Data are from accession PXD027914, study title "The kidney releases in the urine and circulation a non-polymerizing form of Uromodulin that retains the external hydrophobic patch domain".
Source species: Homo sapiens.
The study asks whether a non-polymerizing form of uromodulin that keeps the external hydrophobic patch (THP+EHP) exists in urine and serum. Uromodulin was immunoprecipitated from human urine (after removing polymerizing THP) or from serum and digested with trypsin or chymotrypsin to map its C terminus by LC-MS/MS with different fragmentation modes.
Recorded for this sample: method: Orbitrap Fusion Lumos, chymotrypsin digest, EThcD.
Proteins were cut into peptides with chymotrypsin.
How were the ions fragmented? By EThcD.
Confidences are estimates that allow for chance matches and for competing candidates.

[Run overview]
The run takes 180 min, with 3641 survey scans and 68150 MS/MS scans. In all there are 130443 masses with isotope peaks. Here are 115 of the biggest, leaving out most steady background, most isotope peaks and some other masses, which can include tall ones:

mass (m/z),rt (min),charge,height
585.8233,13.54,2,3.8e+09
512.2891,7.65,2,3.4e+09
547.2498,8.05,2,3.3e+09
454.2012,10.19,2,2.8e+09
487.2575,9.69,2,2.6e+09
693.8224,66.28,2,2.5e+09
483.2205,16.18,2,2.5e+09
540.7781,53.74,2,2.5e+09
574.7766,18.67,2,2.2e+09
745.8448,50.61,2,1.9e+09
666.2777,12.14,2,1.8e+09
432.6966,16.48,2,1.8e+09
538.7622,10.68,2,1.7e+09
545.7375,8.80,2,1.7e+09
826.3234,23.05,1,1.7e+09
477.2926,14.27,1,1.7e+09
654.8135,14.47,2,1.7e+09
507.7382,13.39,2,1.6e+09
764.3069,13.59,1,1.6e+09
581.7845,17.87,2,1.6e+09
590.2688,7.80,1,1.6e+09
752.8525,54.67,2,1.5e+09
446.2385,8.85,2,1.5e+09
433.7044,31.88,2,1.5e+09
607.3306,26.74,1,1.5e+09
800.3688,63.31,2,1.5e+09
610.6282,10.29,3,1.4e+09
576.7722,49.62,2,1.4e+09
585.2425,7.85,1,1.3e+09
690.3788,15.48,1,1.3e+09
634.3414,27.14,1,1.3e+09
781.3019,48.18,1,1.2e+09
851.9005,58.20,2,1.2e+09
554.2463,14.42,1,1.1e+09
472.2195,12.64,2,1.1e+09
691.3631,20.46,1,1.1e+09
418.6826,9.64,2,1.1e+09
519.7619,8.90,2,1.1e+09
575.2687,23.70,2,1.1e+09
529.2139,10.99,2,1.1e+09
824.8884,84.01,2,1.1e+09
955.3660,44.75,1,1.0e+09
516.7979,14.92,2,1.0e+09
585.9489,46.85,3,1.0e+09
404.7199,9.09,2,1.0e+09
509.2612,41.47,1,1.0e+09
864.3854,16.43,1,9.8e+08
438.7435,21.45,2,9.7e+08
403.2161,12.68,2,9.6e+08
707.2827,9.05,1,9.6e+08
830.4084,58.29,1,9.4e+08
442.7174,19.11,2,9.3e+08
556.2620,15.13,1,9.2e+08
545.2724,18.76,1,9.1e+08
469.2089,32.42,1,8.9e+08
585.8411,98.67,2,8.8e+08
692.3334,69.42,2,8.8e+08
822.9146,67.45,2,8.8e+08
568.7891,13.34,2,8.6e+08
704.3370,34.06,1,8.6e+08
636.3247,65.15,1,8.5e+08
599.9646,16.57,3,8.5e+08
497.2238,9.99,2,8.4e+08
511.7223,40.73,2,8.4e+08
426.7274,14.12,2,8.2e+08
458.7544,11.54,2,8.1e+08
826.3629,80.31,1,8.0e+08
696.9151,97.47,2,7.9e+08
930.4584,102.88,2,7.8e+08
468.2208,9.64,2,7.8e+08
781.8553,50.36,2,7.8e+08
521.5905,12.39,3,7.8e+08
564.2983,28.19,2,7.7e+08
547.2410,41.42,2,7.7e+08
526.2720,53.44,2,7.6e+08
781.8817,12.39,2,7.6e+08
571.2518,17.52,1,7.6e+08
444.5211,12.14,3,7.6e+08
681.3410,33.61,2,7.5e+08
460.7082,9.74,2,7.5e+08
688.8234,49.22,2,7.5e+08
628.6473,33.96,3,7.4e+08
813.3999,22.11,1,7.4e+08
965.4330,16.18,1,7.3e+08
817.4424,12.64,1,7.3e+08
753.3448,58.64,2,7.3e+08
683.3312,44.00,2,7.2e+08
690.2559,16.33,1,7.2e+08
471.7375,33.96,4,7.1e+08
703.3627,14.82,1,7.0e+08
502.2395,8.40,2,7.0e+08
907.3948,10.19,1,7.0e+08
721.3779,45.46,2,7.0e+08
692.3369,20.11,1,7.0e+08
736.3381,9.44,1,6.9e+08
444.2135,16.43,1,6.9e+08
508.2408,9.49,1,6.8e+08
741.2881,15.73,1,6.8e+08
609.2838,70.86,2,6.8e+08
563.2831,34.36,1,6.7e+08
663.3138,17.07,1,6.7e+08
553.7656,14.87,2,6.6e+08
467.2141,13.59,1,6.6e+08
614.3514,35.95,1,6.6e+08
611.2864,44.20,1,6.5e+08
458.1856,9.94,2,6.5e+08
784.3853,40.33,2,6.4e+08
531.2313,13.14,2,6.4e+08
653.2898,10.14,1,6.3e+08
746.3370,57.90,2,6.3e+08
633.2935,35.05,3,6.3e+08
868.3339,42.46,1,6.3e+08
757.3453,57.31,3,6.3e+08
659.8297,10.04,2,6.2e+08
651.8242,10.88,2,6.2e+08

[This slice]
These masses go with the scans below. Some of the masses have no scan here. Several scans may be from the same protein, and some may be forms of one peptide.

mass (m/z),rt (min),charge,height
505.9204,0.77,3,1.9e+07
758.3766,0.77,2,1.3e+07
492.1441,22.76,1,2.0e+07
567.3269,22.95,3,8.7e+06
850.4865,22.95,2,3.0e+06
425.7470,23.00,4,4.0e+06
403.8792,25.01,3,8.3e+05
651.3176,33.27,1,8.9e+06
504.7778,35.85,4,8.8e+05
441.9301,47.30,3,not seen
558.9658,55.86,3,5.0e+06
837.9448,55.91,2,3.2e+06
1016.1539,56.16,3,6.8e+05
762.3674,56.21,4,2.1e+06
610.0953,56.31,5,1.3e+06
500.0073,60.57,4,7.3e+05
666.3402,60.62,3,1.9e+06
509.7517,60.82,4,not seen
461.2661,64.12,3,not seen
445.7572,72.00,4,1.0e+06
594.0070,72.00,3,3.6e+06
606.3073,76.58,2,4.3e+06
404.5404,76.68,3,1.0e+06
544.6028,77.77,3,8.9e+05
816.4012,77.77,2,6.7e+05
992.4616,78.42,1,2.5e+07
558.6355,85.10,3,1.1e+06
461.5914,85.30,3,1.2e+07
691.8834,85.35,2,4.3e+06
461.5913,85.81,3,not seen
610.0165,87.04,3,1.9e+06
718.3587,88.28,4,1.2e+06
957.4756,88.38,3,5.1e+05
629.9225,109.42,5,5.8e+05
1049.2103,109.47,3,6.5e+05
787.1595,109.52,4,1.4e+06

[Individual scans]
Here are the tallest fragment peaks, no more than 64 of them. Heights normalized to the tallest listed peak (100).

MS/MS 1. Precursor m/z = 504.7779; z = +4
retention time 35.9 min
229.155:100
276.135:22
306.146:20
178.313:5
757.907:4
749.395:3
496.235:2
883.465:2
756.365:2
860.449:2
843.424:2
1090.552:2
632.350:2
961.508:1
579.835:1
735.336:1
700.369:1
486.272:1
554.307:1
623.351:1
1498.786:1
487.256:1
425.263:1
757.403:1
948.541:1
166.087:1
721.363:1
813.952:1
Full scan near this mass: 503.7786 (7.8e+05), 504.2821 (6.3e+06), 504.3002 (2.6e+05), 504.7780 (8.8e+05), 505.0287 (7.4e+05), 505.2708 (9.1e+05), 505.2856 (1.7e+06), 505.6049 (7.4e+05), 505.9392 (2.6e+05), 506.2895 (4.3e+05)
Proposed peptide: DKKVSAQEVRKENPLQF
Estimated probability: 60%
Not ruled out: something unlisted - 40%
Ions assigned:
y2-18	276.14
z7+1	860.45
c10^2+	579.84
y4-18	486.27
c16^3+	623.35
y4-17	487.26
y1	166.09
y12-17^2+	721.36
c14^2+	813.95

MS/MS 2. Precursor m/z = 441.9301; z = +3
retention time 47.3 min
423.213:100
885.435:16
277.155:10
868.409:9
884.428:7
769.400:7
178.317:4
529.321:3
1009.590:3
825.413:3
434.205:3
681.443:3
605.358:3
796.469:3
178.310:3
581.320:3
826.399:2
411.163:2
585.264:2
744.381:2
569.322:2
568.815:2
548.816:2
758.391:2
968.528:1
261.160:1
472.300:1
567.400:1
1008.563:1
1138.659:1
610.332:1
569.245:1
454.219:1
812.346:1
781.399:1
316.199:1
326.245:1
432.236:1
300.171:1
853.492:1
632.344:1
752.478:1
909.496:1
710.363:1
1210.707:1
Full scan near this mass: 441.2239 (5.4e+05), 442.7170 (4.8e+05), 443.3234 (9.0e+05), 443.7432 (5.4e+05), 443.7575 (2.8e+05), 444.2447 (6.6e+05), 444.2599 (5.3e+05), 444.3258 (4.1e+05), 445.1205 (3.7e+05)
Proposed peptide: IGQRGDNIPKIL
Estimated probability: 90%
Ions assigned:
c5	529.32
z9	1009.59
z6	681.44
c11^2+	605.36
z7	796.47
c10^2+	548.82
c7	758.39
c9	968.53
c4	472.30
z5	567.40
z10+1	1138.66
c3	316.20
z8	853.49

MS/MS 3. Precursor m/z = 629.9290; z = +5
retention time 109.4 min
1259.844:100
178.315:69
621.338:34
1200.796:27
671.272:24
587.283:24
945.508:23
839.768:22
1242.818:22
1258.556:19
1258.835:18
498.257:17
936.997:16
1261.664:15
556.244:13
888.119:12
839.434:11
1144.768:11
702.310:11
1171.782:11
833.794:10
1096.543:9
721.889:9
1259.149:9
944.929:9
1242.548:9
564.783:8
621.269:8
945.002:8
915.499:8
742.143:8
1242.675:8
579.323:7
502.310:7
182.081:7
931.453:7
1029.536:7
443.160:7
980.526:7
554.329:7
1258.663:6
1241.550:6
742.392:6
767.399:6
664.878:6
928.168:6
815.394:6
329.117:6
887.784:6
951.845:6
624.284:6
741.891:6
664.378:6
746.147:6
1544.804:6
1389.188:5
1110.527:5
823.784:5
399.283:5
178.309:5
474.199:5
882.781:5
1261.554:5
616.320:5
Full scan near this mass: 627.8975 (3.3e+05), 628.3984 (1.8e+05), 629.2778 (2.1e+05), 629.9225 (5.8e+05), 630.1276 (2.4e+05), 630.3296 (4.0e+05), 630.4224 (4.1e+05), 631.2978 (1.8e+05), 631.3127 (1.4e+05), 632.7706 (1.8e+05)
Proposed peptide: RAKEELERQAVDQIKSQEQLAAELAEY
Estimated probability: 90%
Ions assigned:
z22^3+ 13C	839.77
b22^2+	1261.66
y23^3+ 13C	888.12
z22^3+	839.43
c12^2+	721.89
c9^2+	579.32
c4	502.31
y1	182.08
c11^2+ 13C	664.88
y23^3+	887.78
y5	624.28
c11^2+	664.38

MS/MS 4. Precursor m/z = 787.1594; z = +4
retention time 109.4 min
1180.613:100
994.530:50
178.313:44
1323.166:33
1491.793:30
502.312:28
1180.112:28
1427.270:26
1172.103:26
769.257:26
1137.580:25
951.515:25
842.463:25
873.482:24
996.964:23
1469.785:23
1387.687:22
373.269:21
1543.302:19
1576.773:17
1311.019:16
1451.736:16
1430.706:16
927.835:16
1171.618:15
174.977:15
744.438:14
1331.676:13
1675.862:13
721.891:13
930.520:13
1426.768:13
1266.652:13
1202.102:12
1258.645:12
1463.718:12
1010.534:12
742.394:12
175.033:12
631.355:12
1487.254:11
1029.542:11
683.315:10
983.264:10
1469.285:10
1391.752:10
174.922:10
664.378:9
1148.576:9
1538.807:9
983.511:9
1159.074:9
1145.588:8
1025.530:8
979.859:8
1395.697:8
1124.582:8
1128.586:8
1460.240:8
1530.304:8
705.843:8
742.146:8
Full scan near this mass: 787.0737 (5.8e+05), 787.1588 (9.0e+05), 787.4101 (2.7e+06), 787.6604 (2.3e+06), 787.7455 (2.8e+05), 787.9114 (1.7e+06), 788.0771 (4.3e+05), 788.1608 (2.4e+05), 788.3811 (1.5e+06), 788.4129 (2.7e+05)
Same neutral mass as scan 3, in a different charge state and at about the same time. The peaks in common include that scan's c4, c11^2+ and c12^2+.
Proposed peptide: RAKEELERQAVDQIKSQEQLAAELAEY
Estimated probability: 99%
Ions assigned:
c26^3+	994.53
z23^2+	1323.17
c4	502.31
c25^2+ 13C	1427.27
z20^2+	1137.58
c25^3+	951.52
c14^2+	842.46
c7	873.48
z24^2+	1387.69
c3	373.27
z25^2+	1451.74
c24^3+	927.84
c6	744.44
c12^2+	721.89
c25^2+	1426.77
y22^2+	1266.65
z21^2+	1202.10
z22^2+	1258.65
z13	1463.72
c5	631.36
z26^2+	1487.25
c11^2+	664.38
y20^2+	1145.59
y24^2+	1395.70

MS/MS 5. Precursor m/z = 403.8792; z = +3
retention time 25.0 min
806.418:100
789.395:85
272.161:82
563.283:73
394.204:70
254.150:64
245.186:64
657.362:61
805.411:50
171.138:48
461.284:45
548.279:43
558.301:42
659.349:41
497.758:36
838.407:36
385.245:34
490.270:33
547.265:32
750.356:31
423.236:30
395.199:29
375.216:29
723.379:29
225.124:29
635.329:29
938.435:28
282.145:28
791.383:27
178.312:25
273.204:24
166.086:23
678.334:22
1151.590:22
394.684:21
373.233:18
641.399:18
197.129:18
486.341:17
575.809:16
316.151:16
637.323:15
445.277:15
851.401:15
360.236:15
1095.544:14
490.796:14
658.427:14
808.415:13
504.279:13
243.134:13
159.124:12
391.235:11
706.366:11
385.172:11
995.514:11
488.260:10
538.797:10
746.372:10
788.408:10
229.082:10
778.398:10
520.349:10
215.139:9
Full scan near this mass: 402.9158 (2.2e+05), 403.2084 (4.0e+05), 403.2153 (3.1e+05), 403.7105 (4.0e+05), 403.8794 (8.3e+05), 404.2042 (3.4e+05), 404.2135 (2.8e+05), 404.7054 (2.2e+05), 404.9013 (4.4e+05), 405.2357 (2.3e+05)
Proposed peptide: VRSTDFDRTL
Estimated probability: 99%
Ions assigned:
c4	461.28
c9^2+	548.28
c8^2+	497.76
c7	838.41
y9-17^2+	547.27
z6	750.36
c6	723.38
z5	635.33
z8	938.44
c2	273.20
z3	373.23
z7	851.40
c3	360.24
z9+1	1095.54
y4	504.28
z4	488.26
y2-18	215.14

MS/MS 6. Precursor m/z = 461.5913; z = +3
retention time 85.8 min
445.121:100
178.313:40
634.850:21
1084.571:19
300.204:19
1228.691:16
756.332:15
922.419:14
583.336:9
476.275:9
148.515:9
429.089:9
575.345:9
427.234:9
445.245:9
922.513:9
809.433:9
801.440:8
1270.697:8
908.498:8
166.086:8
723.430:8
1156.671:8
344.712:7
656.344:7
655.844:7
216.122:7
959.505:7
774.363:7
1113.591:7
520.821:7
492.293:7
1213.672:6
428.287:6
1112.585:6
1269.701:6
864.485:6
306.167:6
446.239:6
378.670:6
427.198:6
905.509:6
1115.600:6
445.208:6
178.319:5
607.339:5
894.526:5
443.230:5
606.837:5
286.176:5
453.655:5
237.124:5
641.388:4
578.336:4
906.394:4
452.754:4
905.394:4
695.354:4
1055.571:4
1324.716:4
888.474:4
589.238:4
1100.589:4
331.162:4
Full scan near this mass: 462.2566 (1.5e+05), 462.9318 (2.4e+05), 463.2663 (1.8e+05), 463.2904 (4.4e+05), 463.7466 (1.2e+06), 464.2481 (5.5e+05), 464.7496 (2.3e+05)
Proposed peptide: GPKWPEPVFGRL
Estimated probability: 99%
Ions assigned:
c11^2+	634.85
z9	1084.57
c3	300.20
y10	1228.69
c5	583.34
z4	476.28
z5	575.35
c7	809.43
z7	801.44
c8	908.50
y6^2+	344.71
c10 13C	1113.59
y4	492.29
z10+1	1213.67
c10	1112.59
b8^2+	446.24
z10^2+ 13C	607.34
z10^2+	606.84
b6	695.35
c9	1055.57
y9	1100.59

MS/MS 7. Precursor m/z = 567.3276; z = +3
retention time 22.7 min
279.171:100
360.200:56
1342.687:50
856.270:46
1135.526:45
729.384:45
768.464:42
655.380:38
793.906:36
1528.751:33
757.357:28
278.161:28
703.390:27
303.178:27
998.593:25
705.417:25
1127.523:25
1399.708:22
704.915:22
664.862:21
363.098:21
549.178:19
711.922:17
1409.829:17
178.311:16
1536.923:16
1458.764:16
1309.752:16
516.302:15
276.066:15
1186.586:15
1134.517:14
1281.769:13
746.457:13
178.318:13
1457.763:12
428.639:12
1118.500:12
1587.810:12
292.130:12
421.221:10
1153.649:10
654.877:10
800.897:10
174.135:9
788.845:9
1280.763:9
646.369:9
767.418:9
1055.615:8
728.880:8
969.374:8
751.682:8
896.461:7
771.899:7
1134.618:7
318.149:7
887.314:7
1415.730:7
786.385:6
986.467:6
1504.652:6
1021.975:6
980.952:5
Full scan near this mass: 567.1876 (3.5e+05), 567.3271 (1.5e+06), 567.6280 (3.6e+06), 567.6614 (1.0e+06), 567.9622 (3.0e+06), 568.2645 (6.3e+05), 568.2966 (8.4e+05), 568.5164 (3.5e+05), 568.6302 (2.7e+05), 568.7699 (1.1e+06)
Proposed peptide: FQQKPGQPPKRLIY
Estimated probability: 99%
Ions assigned:
c13^2+	768.46
c11^2+	655.38
c6	703.39
z8	998.59
z12^2+ 13C	705.42
z12^2+	704.92
c12^2+	711.92
z12+1	1409.83
c11	1309.75
z11+1	1281.77
c3	421.22
c10	1153.65
z11	1280.76
c5	646.37
z9	1055.62

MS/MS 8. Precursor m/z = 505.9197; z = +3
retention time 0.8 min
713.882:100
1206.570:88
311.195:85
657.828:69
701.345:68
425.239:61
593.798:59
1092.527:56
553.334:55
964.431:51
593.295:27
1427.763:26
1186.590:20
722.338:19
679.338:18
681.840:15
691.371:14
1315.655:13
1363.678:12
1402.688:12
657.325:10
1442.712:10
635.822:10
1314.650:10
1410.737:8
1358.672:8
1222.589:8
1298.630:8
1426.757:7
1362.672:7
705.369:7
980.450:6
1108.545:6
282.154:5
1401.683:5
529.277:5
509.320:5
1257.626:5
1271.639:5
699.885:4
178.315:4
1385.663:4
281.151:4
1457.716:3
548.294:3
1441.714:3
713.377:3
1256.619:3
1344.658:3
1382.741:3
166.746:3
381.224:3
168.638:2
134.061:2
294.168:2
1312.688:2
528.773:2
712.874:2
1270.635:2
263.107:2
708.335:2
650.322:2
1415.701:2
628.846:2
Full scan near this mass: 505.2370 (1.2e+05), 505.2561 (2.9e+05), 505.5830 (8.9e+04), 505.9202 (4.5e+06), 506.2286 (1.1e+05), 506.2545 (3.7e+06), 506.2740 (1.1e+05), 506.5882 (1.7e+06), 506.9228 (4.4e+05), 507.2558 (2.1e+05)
Proposed peptide: HRNKRTC[Carbamidomethyl]SEQSL
Estimated probability: 99%
Ions assigned:
z10	1206.57
c2	311.20
c10^2+	657.83
c11^2+	701.35
c3	425.24
c9^2+	593.80
z9	1092.53
c4	553.33
z8	964.43
c9	1186.59
z11^2+	681.84
c10 13C	1315.66
z11+1	1363.68
c10	1314.65
y10	1222.59
z11	1362.67
y8	980.45
y9	1108.55
c11	1401.68
c8^2+	529.28
b2	294.17

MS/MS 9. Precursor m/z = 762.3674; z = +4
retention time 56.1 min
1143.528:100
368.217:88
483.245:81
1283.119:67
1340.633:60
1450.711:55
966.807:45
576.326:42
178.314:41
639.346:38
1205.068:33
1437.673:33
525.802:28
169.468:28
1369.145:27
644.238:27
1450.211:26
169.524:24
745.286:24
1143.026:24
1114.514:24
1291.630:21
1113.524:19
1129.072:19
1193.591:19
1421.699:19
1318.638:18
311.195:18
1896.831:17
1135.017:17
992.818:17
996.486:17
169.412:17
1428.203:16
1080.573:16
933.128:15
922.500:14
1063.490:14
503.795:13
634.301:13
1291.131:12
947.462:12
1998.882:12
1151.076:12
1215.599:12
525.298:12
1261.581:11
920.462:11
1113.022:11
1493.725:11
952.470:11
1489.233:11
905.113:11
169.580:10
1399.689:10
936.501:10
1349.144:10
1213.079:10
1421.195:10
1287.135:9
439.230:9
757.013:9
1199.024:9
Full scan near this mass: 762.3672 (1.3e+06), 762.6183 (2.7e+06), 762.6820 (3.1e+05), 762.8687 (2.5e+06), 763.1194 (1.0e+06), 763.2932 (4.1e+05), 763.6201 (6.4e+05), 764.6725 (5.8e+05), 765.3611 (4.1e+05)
Proposed peptide: RHGDRSPVKTYPKDPYQEEEWPQGF
Estimated probability: 99%
Ions assigned:
c3	368.22
c4	483.25
z21^2+	1283.12
z22^2+	1340.63
c24^3+	966.81
c10^2+	576.33
c5	639.35
z20^2+	1205.07
z24^2+	1437.67
c9^2+	525.80
z23^2+	1369.15
y21^2+ 13C	1291.63
z18^2+ 13C	1113.52
c23^2+ 13C	1421.70
c2	311.20
z15	1896.83
c8	922.50
z17^2+	1063.49
y5	634.30
y21^2+	1291.13
z16+1	1998.88
c19^2+	1151.08
c20^2+	1215.60
z18^2+	1113.02
c22^3+	905.11
y20^2+	1213.08
c23^2+	1421.20

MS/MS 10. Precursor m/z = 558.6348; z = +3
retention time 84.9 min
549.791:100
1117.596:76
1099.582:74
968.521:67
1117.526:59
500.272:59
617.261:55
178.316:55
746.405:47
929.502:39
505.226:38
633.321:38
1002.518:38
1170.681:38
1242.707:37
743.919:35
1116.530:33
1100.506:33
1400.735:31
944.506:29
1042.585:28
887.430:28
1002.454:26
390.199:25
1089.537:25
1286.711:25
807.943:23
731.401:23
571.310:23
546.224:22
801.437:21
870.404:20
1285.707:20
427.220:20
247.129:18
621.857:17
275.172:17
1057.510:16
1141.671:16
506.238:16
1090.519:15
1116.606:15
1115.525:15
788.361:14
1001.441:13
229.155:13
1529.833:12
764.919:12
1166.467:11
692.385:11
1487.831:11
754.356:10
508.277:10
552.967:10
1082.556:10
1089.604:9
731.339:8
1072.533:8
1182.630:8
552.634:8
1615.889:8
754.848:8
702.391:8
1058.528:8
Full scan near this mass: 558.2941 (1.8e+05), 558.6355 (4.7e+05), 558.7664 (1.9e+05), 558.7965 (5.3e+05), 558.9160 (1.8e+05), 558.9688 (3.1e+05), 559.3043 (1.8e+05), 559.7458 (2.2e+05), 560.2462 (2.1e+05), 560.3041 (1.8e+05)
Proposed peptide: EKDDKLTPKIGFPW
Estimated probability: 99%
Ions assigned:
c6	746.41
z8	929.50
c4	505.23
c5	633.32
z10	1170.68
c11	1242.71
c13^2+	743.92
z12	1400.74
c8	944.51
z9	1042.59
c3	390.20
z11+1	1286.71
z6	731.40
z11	1285.71
c11^2+	621.86
c2	275.17
y4	506.24
z13+1	1529.83
z13^2+	764.92
parent-18^3+ 13C	552.97
parent-18^3+	552.63

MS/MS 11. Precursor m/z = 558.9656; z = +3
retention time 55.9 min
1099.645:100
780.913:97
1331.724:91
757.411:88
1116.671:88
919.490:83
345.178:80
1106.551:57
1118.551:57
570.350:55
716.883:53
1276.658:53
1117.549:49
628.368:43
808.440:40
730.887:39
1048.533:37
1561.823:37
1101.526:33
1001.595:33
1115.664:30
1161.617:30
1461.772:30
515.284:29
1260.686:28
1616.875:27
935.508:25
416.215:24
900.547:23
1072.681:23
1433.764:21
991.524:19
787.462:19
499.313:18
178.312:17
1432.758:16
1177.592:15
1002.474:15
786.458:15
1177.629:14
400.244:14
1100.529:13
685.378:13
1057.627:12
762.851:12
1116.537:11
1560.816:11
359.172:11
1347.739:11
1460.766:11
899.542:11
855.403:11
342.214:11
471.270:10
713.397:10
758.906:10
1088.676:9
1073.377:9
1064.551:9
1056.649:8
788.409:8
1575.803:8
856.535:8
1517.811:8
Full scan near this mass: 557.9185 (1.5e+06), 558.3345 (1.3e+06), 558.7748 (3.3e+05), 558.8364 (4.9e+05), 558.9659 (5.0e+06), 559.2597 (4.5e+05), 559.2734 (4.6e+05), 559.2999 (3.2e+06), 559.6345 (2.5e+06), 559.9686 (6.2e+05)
Proposed peptide: TPEAVIEHPDAVRQL
Estimated probability: 99%
Ions assigned:
c14^2+	780.91
z12	1331.72
c7	757.41
z8	919.49
c3	345.18
c10	1106.55
z5	570.35
c13^2+	716.88
c12	1276.66
c6	628.37
z13^2+	730.89
z9	1048.53
z10	1161.62
z13+1	1461.77
c5	515.28
z11	1260.69
y8	935.51
c4	416.22
c13 13C	1433.76
c9	991.52
z4	499.31
c13	1432.76
c11	1177.59
y10	1177.63
z3	400.24
z6	685.38
c14	1560.82
y12	1347.74
z13	1460.77
y9	1064.55

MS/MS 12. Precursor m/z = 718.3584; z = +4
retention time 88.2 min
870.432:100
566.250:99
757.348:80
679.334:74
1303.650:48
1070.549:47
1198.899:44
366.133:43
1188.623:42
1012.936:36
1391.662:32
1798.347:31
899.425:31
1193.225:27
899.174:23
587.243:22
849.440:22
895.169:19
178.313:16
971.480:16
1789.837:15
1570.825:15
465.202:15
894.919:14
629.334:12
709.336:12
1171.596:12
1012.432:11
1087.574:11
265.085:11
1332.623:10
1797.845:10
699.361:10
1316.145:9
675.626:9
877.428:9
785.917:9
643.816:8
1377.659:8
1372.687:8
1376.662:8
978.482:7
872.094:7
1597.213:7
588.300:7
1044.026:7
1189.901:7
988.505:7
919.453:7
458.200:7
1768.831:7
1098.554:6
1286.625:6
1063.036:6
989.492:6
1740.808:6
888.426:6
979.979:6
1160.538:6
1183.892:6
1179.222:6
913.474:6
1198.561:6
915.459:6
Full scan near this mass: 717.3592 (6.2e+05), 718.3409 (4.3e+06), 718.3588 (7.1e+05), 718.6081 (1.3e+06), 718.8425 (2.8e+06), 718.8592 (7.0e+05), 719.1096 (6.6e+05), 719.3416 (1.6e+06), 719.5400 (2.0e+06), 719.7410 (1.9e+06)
Proposed peptide: [Gln->pyro-Glu]-QLEEERKRAQEEAERLEADRM[Oxidation]AAL
Estimated probability: 90%
Ions assigned:
b4-18	465.20
c11^2+	699.36
z22^3+	877.43
c21^3+	872.09
z18^2+	1044.03
c23^3+	919.45
c18^2+	1098.55
c17^2+	1063.04
z9	989.49
z17^2+	979.98
c7	913.47

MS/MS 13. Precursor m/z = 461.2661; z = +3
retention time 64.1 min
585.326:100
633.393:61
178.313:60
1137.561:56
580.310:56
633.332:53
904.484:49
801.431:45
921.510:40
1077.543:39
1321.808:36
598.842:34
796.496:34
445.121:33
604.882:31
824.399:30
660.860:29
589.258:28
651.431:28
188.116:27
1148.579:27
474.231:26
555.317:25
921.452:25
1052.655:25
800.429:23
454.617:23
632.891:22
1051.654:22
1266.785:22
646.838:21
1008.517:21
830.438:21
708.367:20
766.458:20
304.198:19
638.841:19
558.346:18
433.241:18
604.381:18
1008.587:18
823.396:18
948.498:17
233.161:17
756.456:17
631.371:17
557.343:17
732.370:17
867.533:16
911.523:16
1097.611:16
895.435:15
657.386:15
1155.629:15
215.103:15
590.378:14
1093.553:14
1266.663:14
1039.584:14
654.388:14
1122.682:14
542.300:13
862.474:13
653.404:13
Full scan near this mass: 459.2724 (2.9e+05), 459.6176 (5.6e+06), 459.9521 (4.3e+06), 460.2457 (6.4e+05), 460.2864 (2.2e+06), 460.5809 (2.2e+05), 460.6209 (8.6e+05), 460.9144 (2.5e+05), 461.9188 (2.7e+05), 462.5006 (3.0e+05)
Proposed peptide: IPVPARDLEKPF
Estimated probability: 85%
Not ruled out: something unlisted - 15%
Ions assigned:
y7	904.48
c6	651.43
c7	766.46
c9	1008.59
z6	732.37
z10	1155.63

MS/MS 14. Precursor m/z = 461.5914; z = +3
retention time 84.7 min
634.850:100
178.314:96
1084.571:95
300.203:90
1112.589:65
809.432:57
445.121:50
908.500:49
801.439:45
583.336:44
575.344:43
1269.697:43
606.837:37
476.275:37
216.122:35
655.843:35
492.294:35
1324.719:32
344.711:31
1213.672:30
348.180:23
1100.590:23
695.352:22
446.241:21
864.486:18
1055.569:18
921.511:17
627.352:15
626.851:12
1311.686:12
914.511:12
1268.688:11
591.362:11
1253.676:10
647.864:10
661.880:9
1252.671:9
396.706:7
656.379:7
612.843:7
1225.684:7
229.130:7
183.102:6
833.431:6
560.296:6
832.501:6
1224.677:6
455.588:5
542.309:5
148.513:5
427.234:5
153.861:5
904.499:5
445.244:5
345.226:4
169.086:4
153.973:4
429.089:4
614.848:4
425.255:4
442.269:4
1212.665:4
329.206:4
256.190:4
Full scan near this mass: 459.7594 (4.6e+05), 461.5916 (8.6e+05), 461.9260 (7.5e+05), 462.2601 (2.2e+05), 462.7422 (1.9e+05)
The same precursor as scan 6. Recurring here: scan 6's y4, y6^2+, y9, z4, z5, z7, z9 and z10^2+.
Proposed peptide: GPKWPEPVFGRL
Estimated probability: 99%
Ions assigned:
c11^2+	634.85
z9	1084.57
c3	300.20
c10	1112.59
c7	809.43
c8	908.50
z7	801.44
c5	583.34
z5	575.34
z10^2+	606.84
z4	476.28
y4	492.29
y6^2+	344.71
z10+1	1213.67
b6^2+	348.18
y9	1100.59
b6	695.35
b8^2+	446.24
c9	1055.57
y8	914.51
c11	1268.69
y5	591.36
b7^2+	396.71
parent-18^3+	455.59
y3	345.23
y10^2+	614.85
z10	1212.67
z3	329.21

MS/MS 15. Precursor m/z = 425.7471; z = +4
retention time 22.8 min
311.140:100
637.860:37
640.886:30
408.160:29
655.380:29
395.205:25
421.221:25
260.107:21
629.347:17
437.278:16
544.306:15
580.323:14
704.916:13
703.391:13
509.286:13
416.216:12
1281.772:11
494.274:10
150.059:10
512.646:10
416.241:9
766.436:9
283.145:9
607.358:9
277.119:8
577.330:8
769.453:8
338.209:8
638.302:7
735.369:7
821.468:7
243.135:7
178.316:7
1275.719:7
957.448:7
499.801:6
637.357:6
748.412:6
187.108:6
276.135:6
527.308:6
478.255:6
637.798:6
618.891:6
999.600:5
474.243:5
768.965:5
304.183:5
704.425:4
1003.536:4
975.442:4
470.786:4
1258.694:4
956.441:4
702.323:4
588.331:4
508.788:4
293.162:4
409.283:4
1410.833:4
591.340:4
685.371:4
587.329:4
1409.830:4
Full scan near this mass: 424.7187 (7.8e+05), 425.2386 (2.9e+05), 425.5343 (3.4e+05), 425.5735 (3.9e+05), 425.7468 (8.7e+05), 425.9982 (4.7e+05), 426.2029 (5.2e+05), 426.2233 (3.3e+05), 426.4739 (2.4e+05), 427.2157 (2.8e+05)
The same neutral mass as scan 7, in a different charge state and at about the same time. Recurring here: that scan's c3, c6, c11^2+ and z12^2+.
Proposed peptide: FQQKPGQPPKRLIY
Estimated probability: 99%
Ions assigned:
b11-18^2+	637.86
z11^2+	640.89
c11^2+	655.38
c3	421.22
b5	629.35
z12^2+	704.92
c6	703.39
z11+1	1281.77
c13^3+	512.65
c10^2+	577.33
z8^2+	499.80
b2	276.14
z8+1	999.60
c2	293.16
z12+1 13C	1410.83
z12+1	1409.83

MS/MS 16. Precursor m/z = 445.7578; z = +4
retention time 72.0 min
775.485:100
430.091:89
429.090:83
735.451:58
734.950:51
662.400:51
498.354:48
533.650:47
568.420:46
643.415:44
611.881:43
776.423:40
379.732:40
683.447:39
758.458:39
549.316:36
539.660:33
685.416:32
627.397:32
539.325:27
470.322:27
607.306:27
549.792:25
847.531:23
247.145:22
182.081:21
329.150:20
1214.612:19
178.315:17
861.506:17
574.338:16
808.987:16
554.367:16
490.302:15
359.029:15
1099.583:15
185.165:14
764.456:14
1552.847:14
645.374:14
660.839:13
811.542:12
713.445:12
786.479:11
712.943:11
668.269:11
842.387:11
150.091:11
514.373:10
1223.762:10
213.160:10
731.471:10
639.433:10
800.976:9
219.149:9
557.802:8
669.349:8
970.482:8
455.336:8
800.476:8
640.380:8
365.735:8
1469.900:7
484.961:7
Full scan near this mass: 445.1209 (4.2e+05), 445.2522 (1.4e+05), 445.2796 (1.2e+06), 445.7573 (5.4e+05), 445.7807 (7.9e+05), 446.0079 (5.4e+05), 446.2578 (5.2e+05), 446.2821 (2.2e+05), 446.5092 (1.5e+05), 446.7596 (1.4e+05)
Proposed peptide: VIKPIDKKAPDFVFY
Estimated probability: 99%
Ions assigned:
c13^2+ 13C	735.45
c13^2+	734.95
b14^3+	533.65
c5	568.42
c11^2+	611.88
z13^2+	776.42
c6	683.45
c14^3+ 13C	539.66
c12^2+	685.42
c14^3+	539.33
c8^2+	470.32
z10^2+	607.31
z9^2+	549.79
y1	182.08
y2	329.15
z10+1	1214.61
c10^2+	554.37
c13^3+	490.30
z9+1	1099.58
a2	185.17
z13+1	1552.85
c7	811.54
z7	842.39
b2	213.16
y9^2+	557.80
z8	970.48
c4	455.34

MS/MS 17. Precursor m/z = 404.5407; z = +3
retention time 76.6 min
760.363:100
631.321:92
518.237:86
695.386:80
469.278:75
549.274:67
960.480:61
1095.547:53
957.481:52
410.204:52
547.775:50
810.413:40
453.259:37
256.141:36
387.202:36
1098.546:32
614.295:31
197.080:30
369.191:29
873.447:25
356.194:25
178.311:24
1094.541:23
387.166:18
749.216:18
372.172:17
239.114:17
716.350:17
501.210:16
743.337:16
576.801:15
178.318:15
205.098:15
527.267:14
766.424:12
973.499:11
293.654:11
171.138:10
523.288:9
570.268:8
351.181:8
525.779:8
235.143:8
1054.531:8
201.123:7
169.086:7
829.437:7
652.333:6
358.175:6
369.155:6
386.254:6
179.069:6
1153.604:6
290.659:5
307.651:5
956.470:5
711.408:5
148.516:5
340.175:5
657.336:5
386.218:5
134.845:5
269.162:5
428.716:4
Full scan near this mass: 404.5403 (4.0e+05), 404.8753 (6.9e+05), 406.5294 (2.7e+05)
Proposed peptide: THFDLELSHL
Estimated probability: 99%
Ions assigned:
c6	760.36
c5	631.32
c4	518.24
z6	695.39
y4	469.28
c9^2+	549.27
c8	960.48
z9+1	1095.55
z8	957.48
z9^2+	547.78
z7	810.41
z4	453.26
c2	256.14
b5	614.30
c7	873.45
y3	356.19
z9	1094.54
b6^2+	372.17
b2	239.11
b4	501.21
b6	743.34
y8	973.50
y4^2+	235.14
LS internal	201.12
y5-18^2+	290.66
b5^2+	307.65
y6	711.41
z3	340.18
y2	269.16
b7^2+	428.72

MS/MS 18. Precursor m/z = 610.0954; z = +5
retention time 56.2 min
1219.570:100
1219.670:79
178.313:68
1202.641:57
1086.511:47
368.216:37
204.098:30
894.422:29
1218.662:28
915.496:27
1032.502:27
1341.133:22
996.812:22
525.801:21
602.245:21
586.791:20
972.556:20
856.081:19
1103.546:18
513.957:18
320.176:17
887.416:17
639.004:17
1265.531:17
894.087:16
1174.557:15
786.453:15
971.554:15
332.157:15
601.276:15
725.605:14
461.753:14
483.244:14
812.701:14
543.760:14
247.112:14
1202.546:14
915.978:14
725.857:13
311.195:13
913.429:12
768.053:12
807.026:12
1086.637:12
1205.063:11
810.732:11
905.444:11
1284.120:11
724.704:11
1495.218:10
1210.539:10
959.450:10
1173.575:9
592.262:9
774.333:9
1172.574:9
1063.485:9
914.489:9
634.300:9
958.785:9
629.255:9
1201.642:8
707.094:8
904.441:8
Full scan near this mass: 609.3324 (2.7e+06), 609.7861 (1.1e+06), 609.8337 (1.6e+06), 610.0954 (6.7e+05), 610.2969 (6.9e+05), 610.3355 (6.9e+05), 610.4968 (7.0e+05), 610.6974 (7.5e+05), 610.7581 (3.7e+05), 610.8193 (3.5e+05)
The same neutral mass as scan 9, in a different charge state and at about the same time. The peaks in common include that scan's c2, c3, c4, c9^2+, y5, z17^2+ and z20^2+.
Proposed peptide: RHGDRSPVKTYPKDPYQEEEWPQGF
Estimated probability: 90%
Ions assigned:
c3	368.22
z22^3+ 13C	894.42
c9^2+	525.80
c13^3+	513.96
c5^2+	320.18
c16^3+	639.00
z22^3+	894.09
c8^2+	461.75
c4	483.24
c2	311.20
z20^2+	1205.06
c20^3+	810.73
c18^3+	724.70
z17^2+	1063.49
y5	634.30
z24^3+	958.79

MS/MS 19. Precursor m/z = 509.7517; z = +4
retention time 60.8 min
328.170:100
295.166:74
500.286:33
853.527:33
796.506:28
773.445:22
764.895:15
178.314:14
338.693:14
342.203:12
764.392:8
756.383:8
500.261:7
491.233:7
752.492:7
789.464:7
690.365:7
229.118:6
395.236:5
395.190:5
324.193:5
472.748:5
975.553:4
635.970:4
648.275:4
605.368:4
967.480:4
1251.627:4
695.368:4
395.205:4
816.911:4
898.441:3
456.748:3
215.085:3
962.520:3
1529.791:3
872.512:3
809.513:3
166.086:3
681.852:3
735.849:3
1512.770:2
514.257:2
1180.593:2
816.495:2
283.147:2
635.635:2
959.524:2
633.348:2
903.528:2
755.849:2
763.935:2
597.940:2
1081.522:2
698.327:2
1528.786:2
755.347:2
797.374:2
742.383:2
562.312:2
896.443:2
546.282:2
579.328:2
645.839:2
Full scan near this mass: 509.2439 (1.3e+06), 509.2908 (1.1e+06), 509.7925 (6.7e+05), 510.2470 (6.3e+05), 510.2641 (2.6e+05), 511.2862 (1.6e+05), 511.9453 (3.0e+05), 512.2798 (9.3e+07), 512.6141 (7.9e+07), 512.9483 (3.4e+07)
Proposed peptide: SHYNERDEIPHNDIALL
Estimated probability: 25%
Not ruled out: something unlisted - 75%
Ions assigned:
b16^3+ 13C	635.97
c5	648.28
z12^2+	695.37
z14^2+	816.91
z15^2+	898.44
b16^3+	635.64
c12^2+ 13C	755.85
b15^3+	597.94
c11^2+	698.33
c12^2+	755.35

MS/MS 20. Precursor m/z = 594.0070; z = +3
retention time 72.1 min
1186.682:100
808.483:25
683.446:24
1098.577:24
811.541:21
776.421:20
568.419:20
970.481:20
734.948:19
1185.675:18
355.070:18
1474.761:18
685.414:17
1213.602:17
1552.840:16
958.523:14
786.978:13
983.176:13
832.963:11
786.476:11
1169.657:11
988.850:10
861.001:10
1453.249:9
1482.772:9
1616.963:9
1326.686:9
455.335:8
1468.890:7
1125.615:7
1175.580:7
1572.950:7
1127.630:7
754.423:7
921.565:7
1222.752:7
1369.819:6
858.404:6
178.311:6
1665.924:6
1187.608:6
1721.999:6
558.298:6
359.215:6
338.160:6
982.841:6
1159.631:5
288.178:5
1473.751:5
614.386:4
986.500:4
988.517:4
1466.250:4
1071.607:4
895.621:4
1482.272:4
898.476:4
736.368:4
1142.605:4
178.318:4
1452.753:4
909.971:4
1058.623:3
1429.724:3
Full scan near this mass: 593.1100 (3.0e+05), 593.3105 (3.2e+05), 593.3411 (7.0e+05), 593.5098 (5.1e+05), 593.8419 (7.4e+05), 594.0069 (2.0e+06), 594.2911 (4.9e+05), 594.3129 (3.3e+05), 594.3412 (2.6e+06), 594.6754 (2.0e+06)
The same neutral mass as scan 16, in a different charge state and at about the same time. Recurring here: scan 16's c4, c5, c6, c7, c12^2+, c13^2+, z8 and z13^2+.
Proposed peptide: VIKPIDKKAPDFVFY
Estimated probability: 99%
Ions assigned:
c14^2+	808.48
c6	683.45
z9	1098.58
c7	811.54
z13^2+	776.42
c5	568.42
z8	970.48
c13^2+	734.95
c12^2+	685.41
z10	1213.60
z13+1	1552.84
z14^2+	832.96
z11	1326.69
c4	455.34
c13	1468.89
c11	1222.75
c12	1369.82
y7	858.40
z14+1	1665.92
y8	986.50

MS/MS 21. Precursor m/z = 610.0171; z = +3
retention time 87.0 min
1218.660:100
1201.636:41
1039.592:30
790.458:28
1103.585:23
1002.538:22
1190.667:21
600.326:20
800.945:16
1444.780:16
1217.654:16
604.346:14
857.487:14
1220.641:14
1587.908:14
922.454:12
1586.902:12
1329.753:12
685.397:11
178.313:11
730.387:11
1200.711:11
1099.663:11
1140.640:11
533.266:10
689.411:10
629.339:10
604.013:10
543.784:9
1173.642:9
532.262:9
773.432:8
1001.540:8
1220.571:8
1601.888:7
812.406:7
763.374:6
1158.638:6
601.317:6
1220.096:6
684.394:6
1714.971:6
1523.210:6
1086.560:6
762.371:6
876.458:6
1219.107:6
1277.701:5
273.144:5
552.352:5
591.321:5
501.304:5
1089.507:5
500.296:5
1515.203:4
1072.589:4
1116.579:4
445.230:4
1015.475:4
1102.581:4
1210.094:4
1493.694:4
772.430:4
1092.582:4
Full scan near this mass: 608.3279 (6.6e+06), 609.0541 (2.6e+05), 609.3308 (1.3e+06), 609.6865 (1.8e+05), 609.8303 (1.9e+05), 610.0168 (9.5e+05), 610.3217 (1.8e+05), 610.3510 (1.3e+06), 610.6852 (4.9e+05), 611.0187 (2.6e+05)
Proposed peptide: QPIPVHTVPITEDRLL
Estimated probability: 99%
Ions assigned:
z9	1039.59
c7	790.46
c14^2+	800.95
c13	1444.78
parent-17^3+	604.35
c15^2+	857.49
z14+1	1587.91
z14	1586.90
c12	1329.75
z6	730.39
c11	1200.71
c10	1099.66
z10	1140.64
c6	689.41
z5	629.34
parent-18^3+	604.01
b7	773.43
z11	1277.70
c5	552.35
z4+1	501.30
z4	500.30

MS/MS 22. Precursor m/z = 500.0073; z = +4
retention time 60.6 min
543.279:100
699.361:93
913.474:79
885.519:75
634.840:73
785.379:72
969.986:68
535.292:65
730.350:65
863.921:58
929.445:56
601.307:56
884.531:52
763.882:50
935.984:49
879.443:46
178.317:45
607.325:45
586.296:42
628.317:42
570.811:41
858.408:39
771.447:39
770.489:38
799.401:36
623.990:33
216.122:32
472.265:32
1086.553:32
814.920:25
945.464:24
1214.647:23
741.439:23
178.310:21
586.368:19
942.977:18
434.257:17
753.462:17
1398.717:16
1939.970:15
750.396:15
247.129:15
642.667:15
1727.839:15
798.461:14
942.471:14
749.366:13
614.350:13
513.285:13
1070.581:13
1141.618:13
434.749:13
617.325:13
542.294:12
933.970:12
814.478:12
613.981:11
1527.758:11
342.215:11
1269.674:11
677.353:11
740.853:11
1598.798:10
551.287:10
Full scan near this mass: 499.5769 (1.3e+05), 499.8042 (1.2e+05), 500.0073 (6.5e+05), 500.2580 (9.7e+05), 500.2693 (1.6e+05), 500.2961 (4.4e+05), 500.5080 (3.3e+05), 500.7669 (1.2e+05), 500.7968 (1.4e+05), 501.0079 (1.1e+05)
Against scan 12, the neutral mass is about 873.40 Da lighter. Recurring here: scan 12's c7 and c11^2+. Shifted by that mass, divided by the ion's charge: scan 12's c23^3+ to 628.32 (c15^3+ here), z17^2+ to 543.28 (z9^2+ here), z18^2+ to 607.33 (z10^2+ here), z22^3+ to 586.30 (z14^3+ here).
Proposed peptide: [Gln->pyro-Glu]-QLEEERKRAQEEAERL
Estimated probability: 99%
Ions assigned:
z9^2+	543.28
c11^2+	699.36
c7	913.47
c10^2+	634.84
c6	785.38
c8^2+	535.29
z6	730.35
c14^2+	863.92
z8	929.45
z5	601.31
c12^2+	763.88
z10^2+	607.33
z14^3+	586.30
c15^3+	628.32
c9^2+	570.81
z7	858.41
c13^2+	799.40
z15^3+	623.99
z4	472.27
z9+1	1086.55
y8	945.46
z10+1	1214.65
y5	617.33
y9^2+	551.29

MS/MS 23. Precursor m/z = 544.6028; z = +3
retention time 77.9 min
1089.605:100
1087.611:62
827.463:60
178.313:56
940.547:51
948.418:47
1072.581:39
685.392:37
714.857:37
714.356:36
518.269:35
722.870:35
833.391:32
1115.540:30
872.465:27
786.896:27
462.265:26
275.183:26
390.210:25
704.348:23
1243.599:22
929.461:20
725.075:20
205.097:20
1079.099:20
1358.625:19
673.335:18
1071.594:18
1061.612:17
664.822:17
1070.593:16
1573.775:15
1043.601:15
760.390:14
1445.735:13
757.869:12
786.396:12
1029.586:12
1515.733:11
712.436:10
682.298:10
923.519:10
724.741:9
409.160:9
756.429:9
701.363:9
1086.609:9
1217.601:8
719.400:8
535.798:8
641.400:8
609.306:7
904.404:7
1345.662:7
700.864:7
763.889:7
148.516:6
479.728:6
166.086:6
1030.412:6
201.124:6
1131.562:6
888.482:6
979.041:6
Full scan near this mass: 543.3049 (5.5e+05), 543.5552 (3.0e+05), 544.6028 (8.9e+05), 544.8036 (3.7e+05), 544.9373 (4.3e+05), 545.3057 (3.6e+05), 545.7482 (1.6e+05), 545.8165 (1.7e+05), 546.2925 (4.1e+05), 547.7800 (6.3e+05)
Proposed peptide: TRDQWEDRIQVW
Estimated probability: 99%
Ions assigned:
c7	948.42
z5	685.39
b11^2+ 13C	714.86
b11^2+	714.36
c4	518.27
c11^2+	722.87
c6	833.39
z8	1115.54
c2	275.18
c3	390.21
c5	704.35
z9	1243.60
z7	929.46
y1	205.10
z10	1358.63
c10^2+	673.34
b10^2+	664.82
z11^2+	757.87
z11+1	1515.73
c9	1217.60
c9^2+	609.31
c10	1345.66
y8	1131.56

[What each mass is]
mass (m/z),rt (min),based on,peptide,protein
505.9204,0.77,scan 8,HRNKRTC[Carbamidomethyl]SEQSL,a variant or close relative of MASP2
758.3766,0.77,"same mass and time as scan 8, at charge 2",HRNKRTC[Carbamidomethyl]SEQSL,a variant or close relative of MASP2
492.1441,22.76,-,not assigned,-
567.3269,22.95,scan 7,FQQKPGQPPKRLIY,-
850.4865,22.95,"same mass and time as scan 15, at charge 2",FQQKPGQPPKRLIY,-
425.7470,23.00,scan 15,FQQKPGQPPKRLIY,-
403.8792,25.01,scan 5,VRSTDFDRTL,ACP2
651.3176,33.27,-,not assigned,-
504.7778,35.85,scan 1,DKKVSAQEVRKENPLQF (uncertain),"EZR, if the peptide is right"
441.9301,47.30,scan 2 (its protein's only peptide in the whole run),IGQRGDNIPKIL,NHLRC3 (rests on one peptide)
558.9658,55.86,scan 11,TPEAVIEHPDAVRQL,BHMT2
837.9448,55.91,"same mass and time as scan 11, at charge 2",TPEAVIEHPDAVRQL,BHMT2
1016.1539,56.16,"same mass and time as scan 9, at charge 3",RHGDRSPVKTYPKDPYQEEEWPQGF,ACP2
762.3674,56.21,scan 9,RHGDRSPVKTYPKDPYQEEEWPQGF,ACP2
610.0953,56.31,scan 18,RHGDRSPVKTYPKDPYQEEEWPQGF,ACP2
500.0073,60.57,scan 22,[Gln->pyro-Glu]-QLEEERKRAQEEAERL,EZR
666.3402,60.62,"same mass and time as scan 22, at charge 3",[Gln->pyro-Glu]-QLEEERKRAQEEAERL,EZR
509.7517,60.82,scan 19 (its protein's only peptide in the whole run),SHYNERDEIPHNDIALL (only a guess),"HABP2, if the peptide is right (rests on one peptide)"
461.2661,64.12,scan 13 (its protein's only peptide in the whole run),IPVPARDLEKPF,TUFM (rests on one peptide)
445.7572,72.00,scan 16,VIKPIDKKAPDFVFY,EZR (or a close relative)
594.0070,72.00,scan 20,VIKPIDKKAPDFVFY,EZR (or a close relative)
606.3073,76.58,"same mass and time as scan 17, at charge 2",THFDLELSHL,MASP2
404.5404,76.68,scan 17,THFDLELSHL,MASP2
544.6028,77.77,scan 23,TRDQWEDRIQVW,EZR
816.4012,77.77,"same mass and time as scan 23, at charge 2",TRDQWEDRIQVW,EZR
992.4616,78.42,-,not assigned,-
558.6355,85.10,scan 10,EKDDKLTPKIGFPW,EZR
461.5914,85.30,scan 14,GPKWPEPVFGRL,MASP2
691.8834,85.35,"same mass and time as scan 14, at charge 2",GPKWPEPVFGRL,MASP2
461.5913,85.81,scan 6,GPKWPEPVFGRL,MASP2
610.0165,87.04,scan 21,QPIPVHTVPITEDRLL,ACP2
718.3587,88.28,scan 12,[Gln->pyro-Glu]-QLEEERKRAQEEAERLEADRM[Oxidation]AAL,EZR
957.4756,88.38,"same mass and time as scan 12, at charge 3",[Gln->pyro-Glu]-QLEEERKRAQEEAERLEADRM[Oxidation]AAL,EZR
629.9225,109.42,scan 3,RAKEELERQAVDQIKSQEQLAAELAEY,EZR
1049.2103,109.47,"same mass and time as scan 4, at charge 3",RAKEELERQAVDQIKSQEQLAAELAEY,EZR
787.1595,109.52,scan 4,RAKEELERQAVDQIKSQEQLAAELAEY,EZR

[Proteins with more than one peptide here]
- Scans 3, 4, 10, 12, 16, 20, 22 and 23: 6 peptides of Ezrin (EZR, P15311). These scans cover residues 164-175, 229-242, 256-270 and 374-424 of its 586 residues. 1 of the peptides could also come from a close relative. Scan 1 may belong here too.
- Scans 5, 9, 18 and 21: 3 peptides of Lysosomal acid phosphatase (ACP2, P11117). These scans cover residues 41-65, 102-111 and 137-152 of its 423 residues.
- Scans 6, 8, 14 and 17: 3 peptides of Mannan-binding lectin serine protease 2 (MASP2, O00187) or of its close relatives.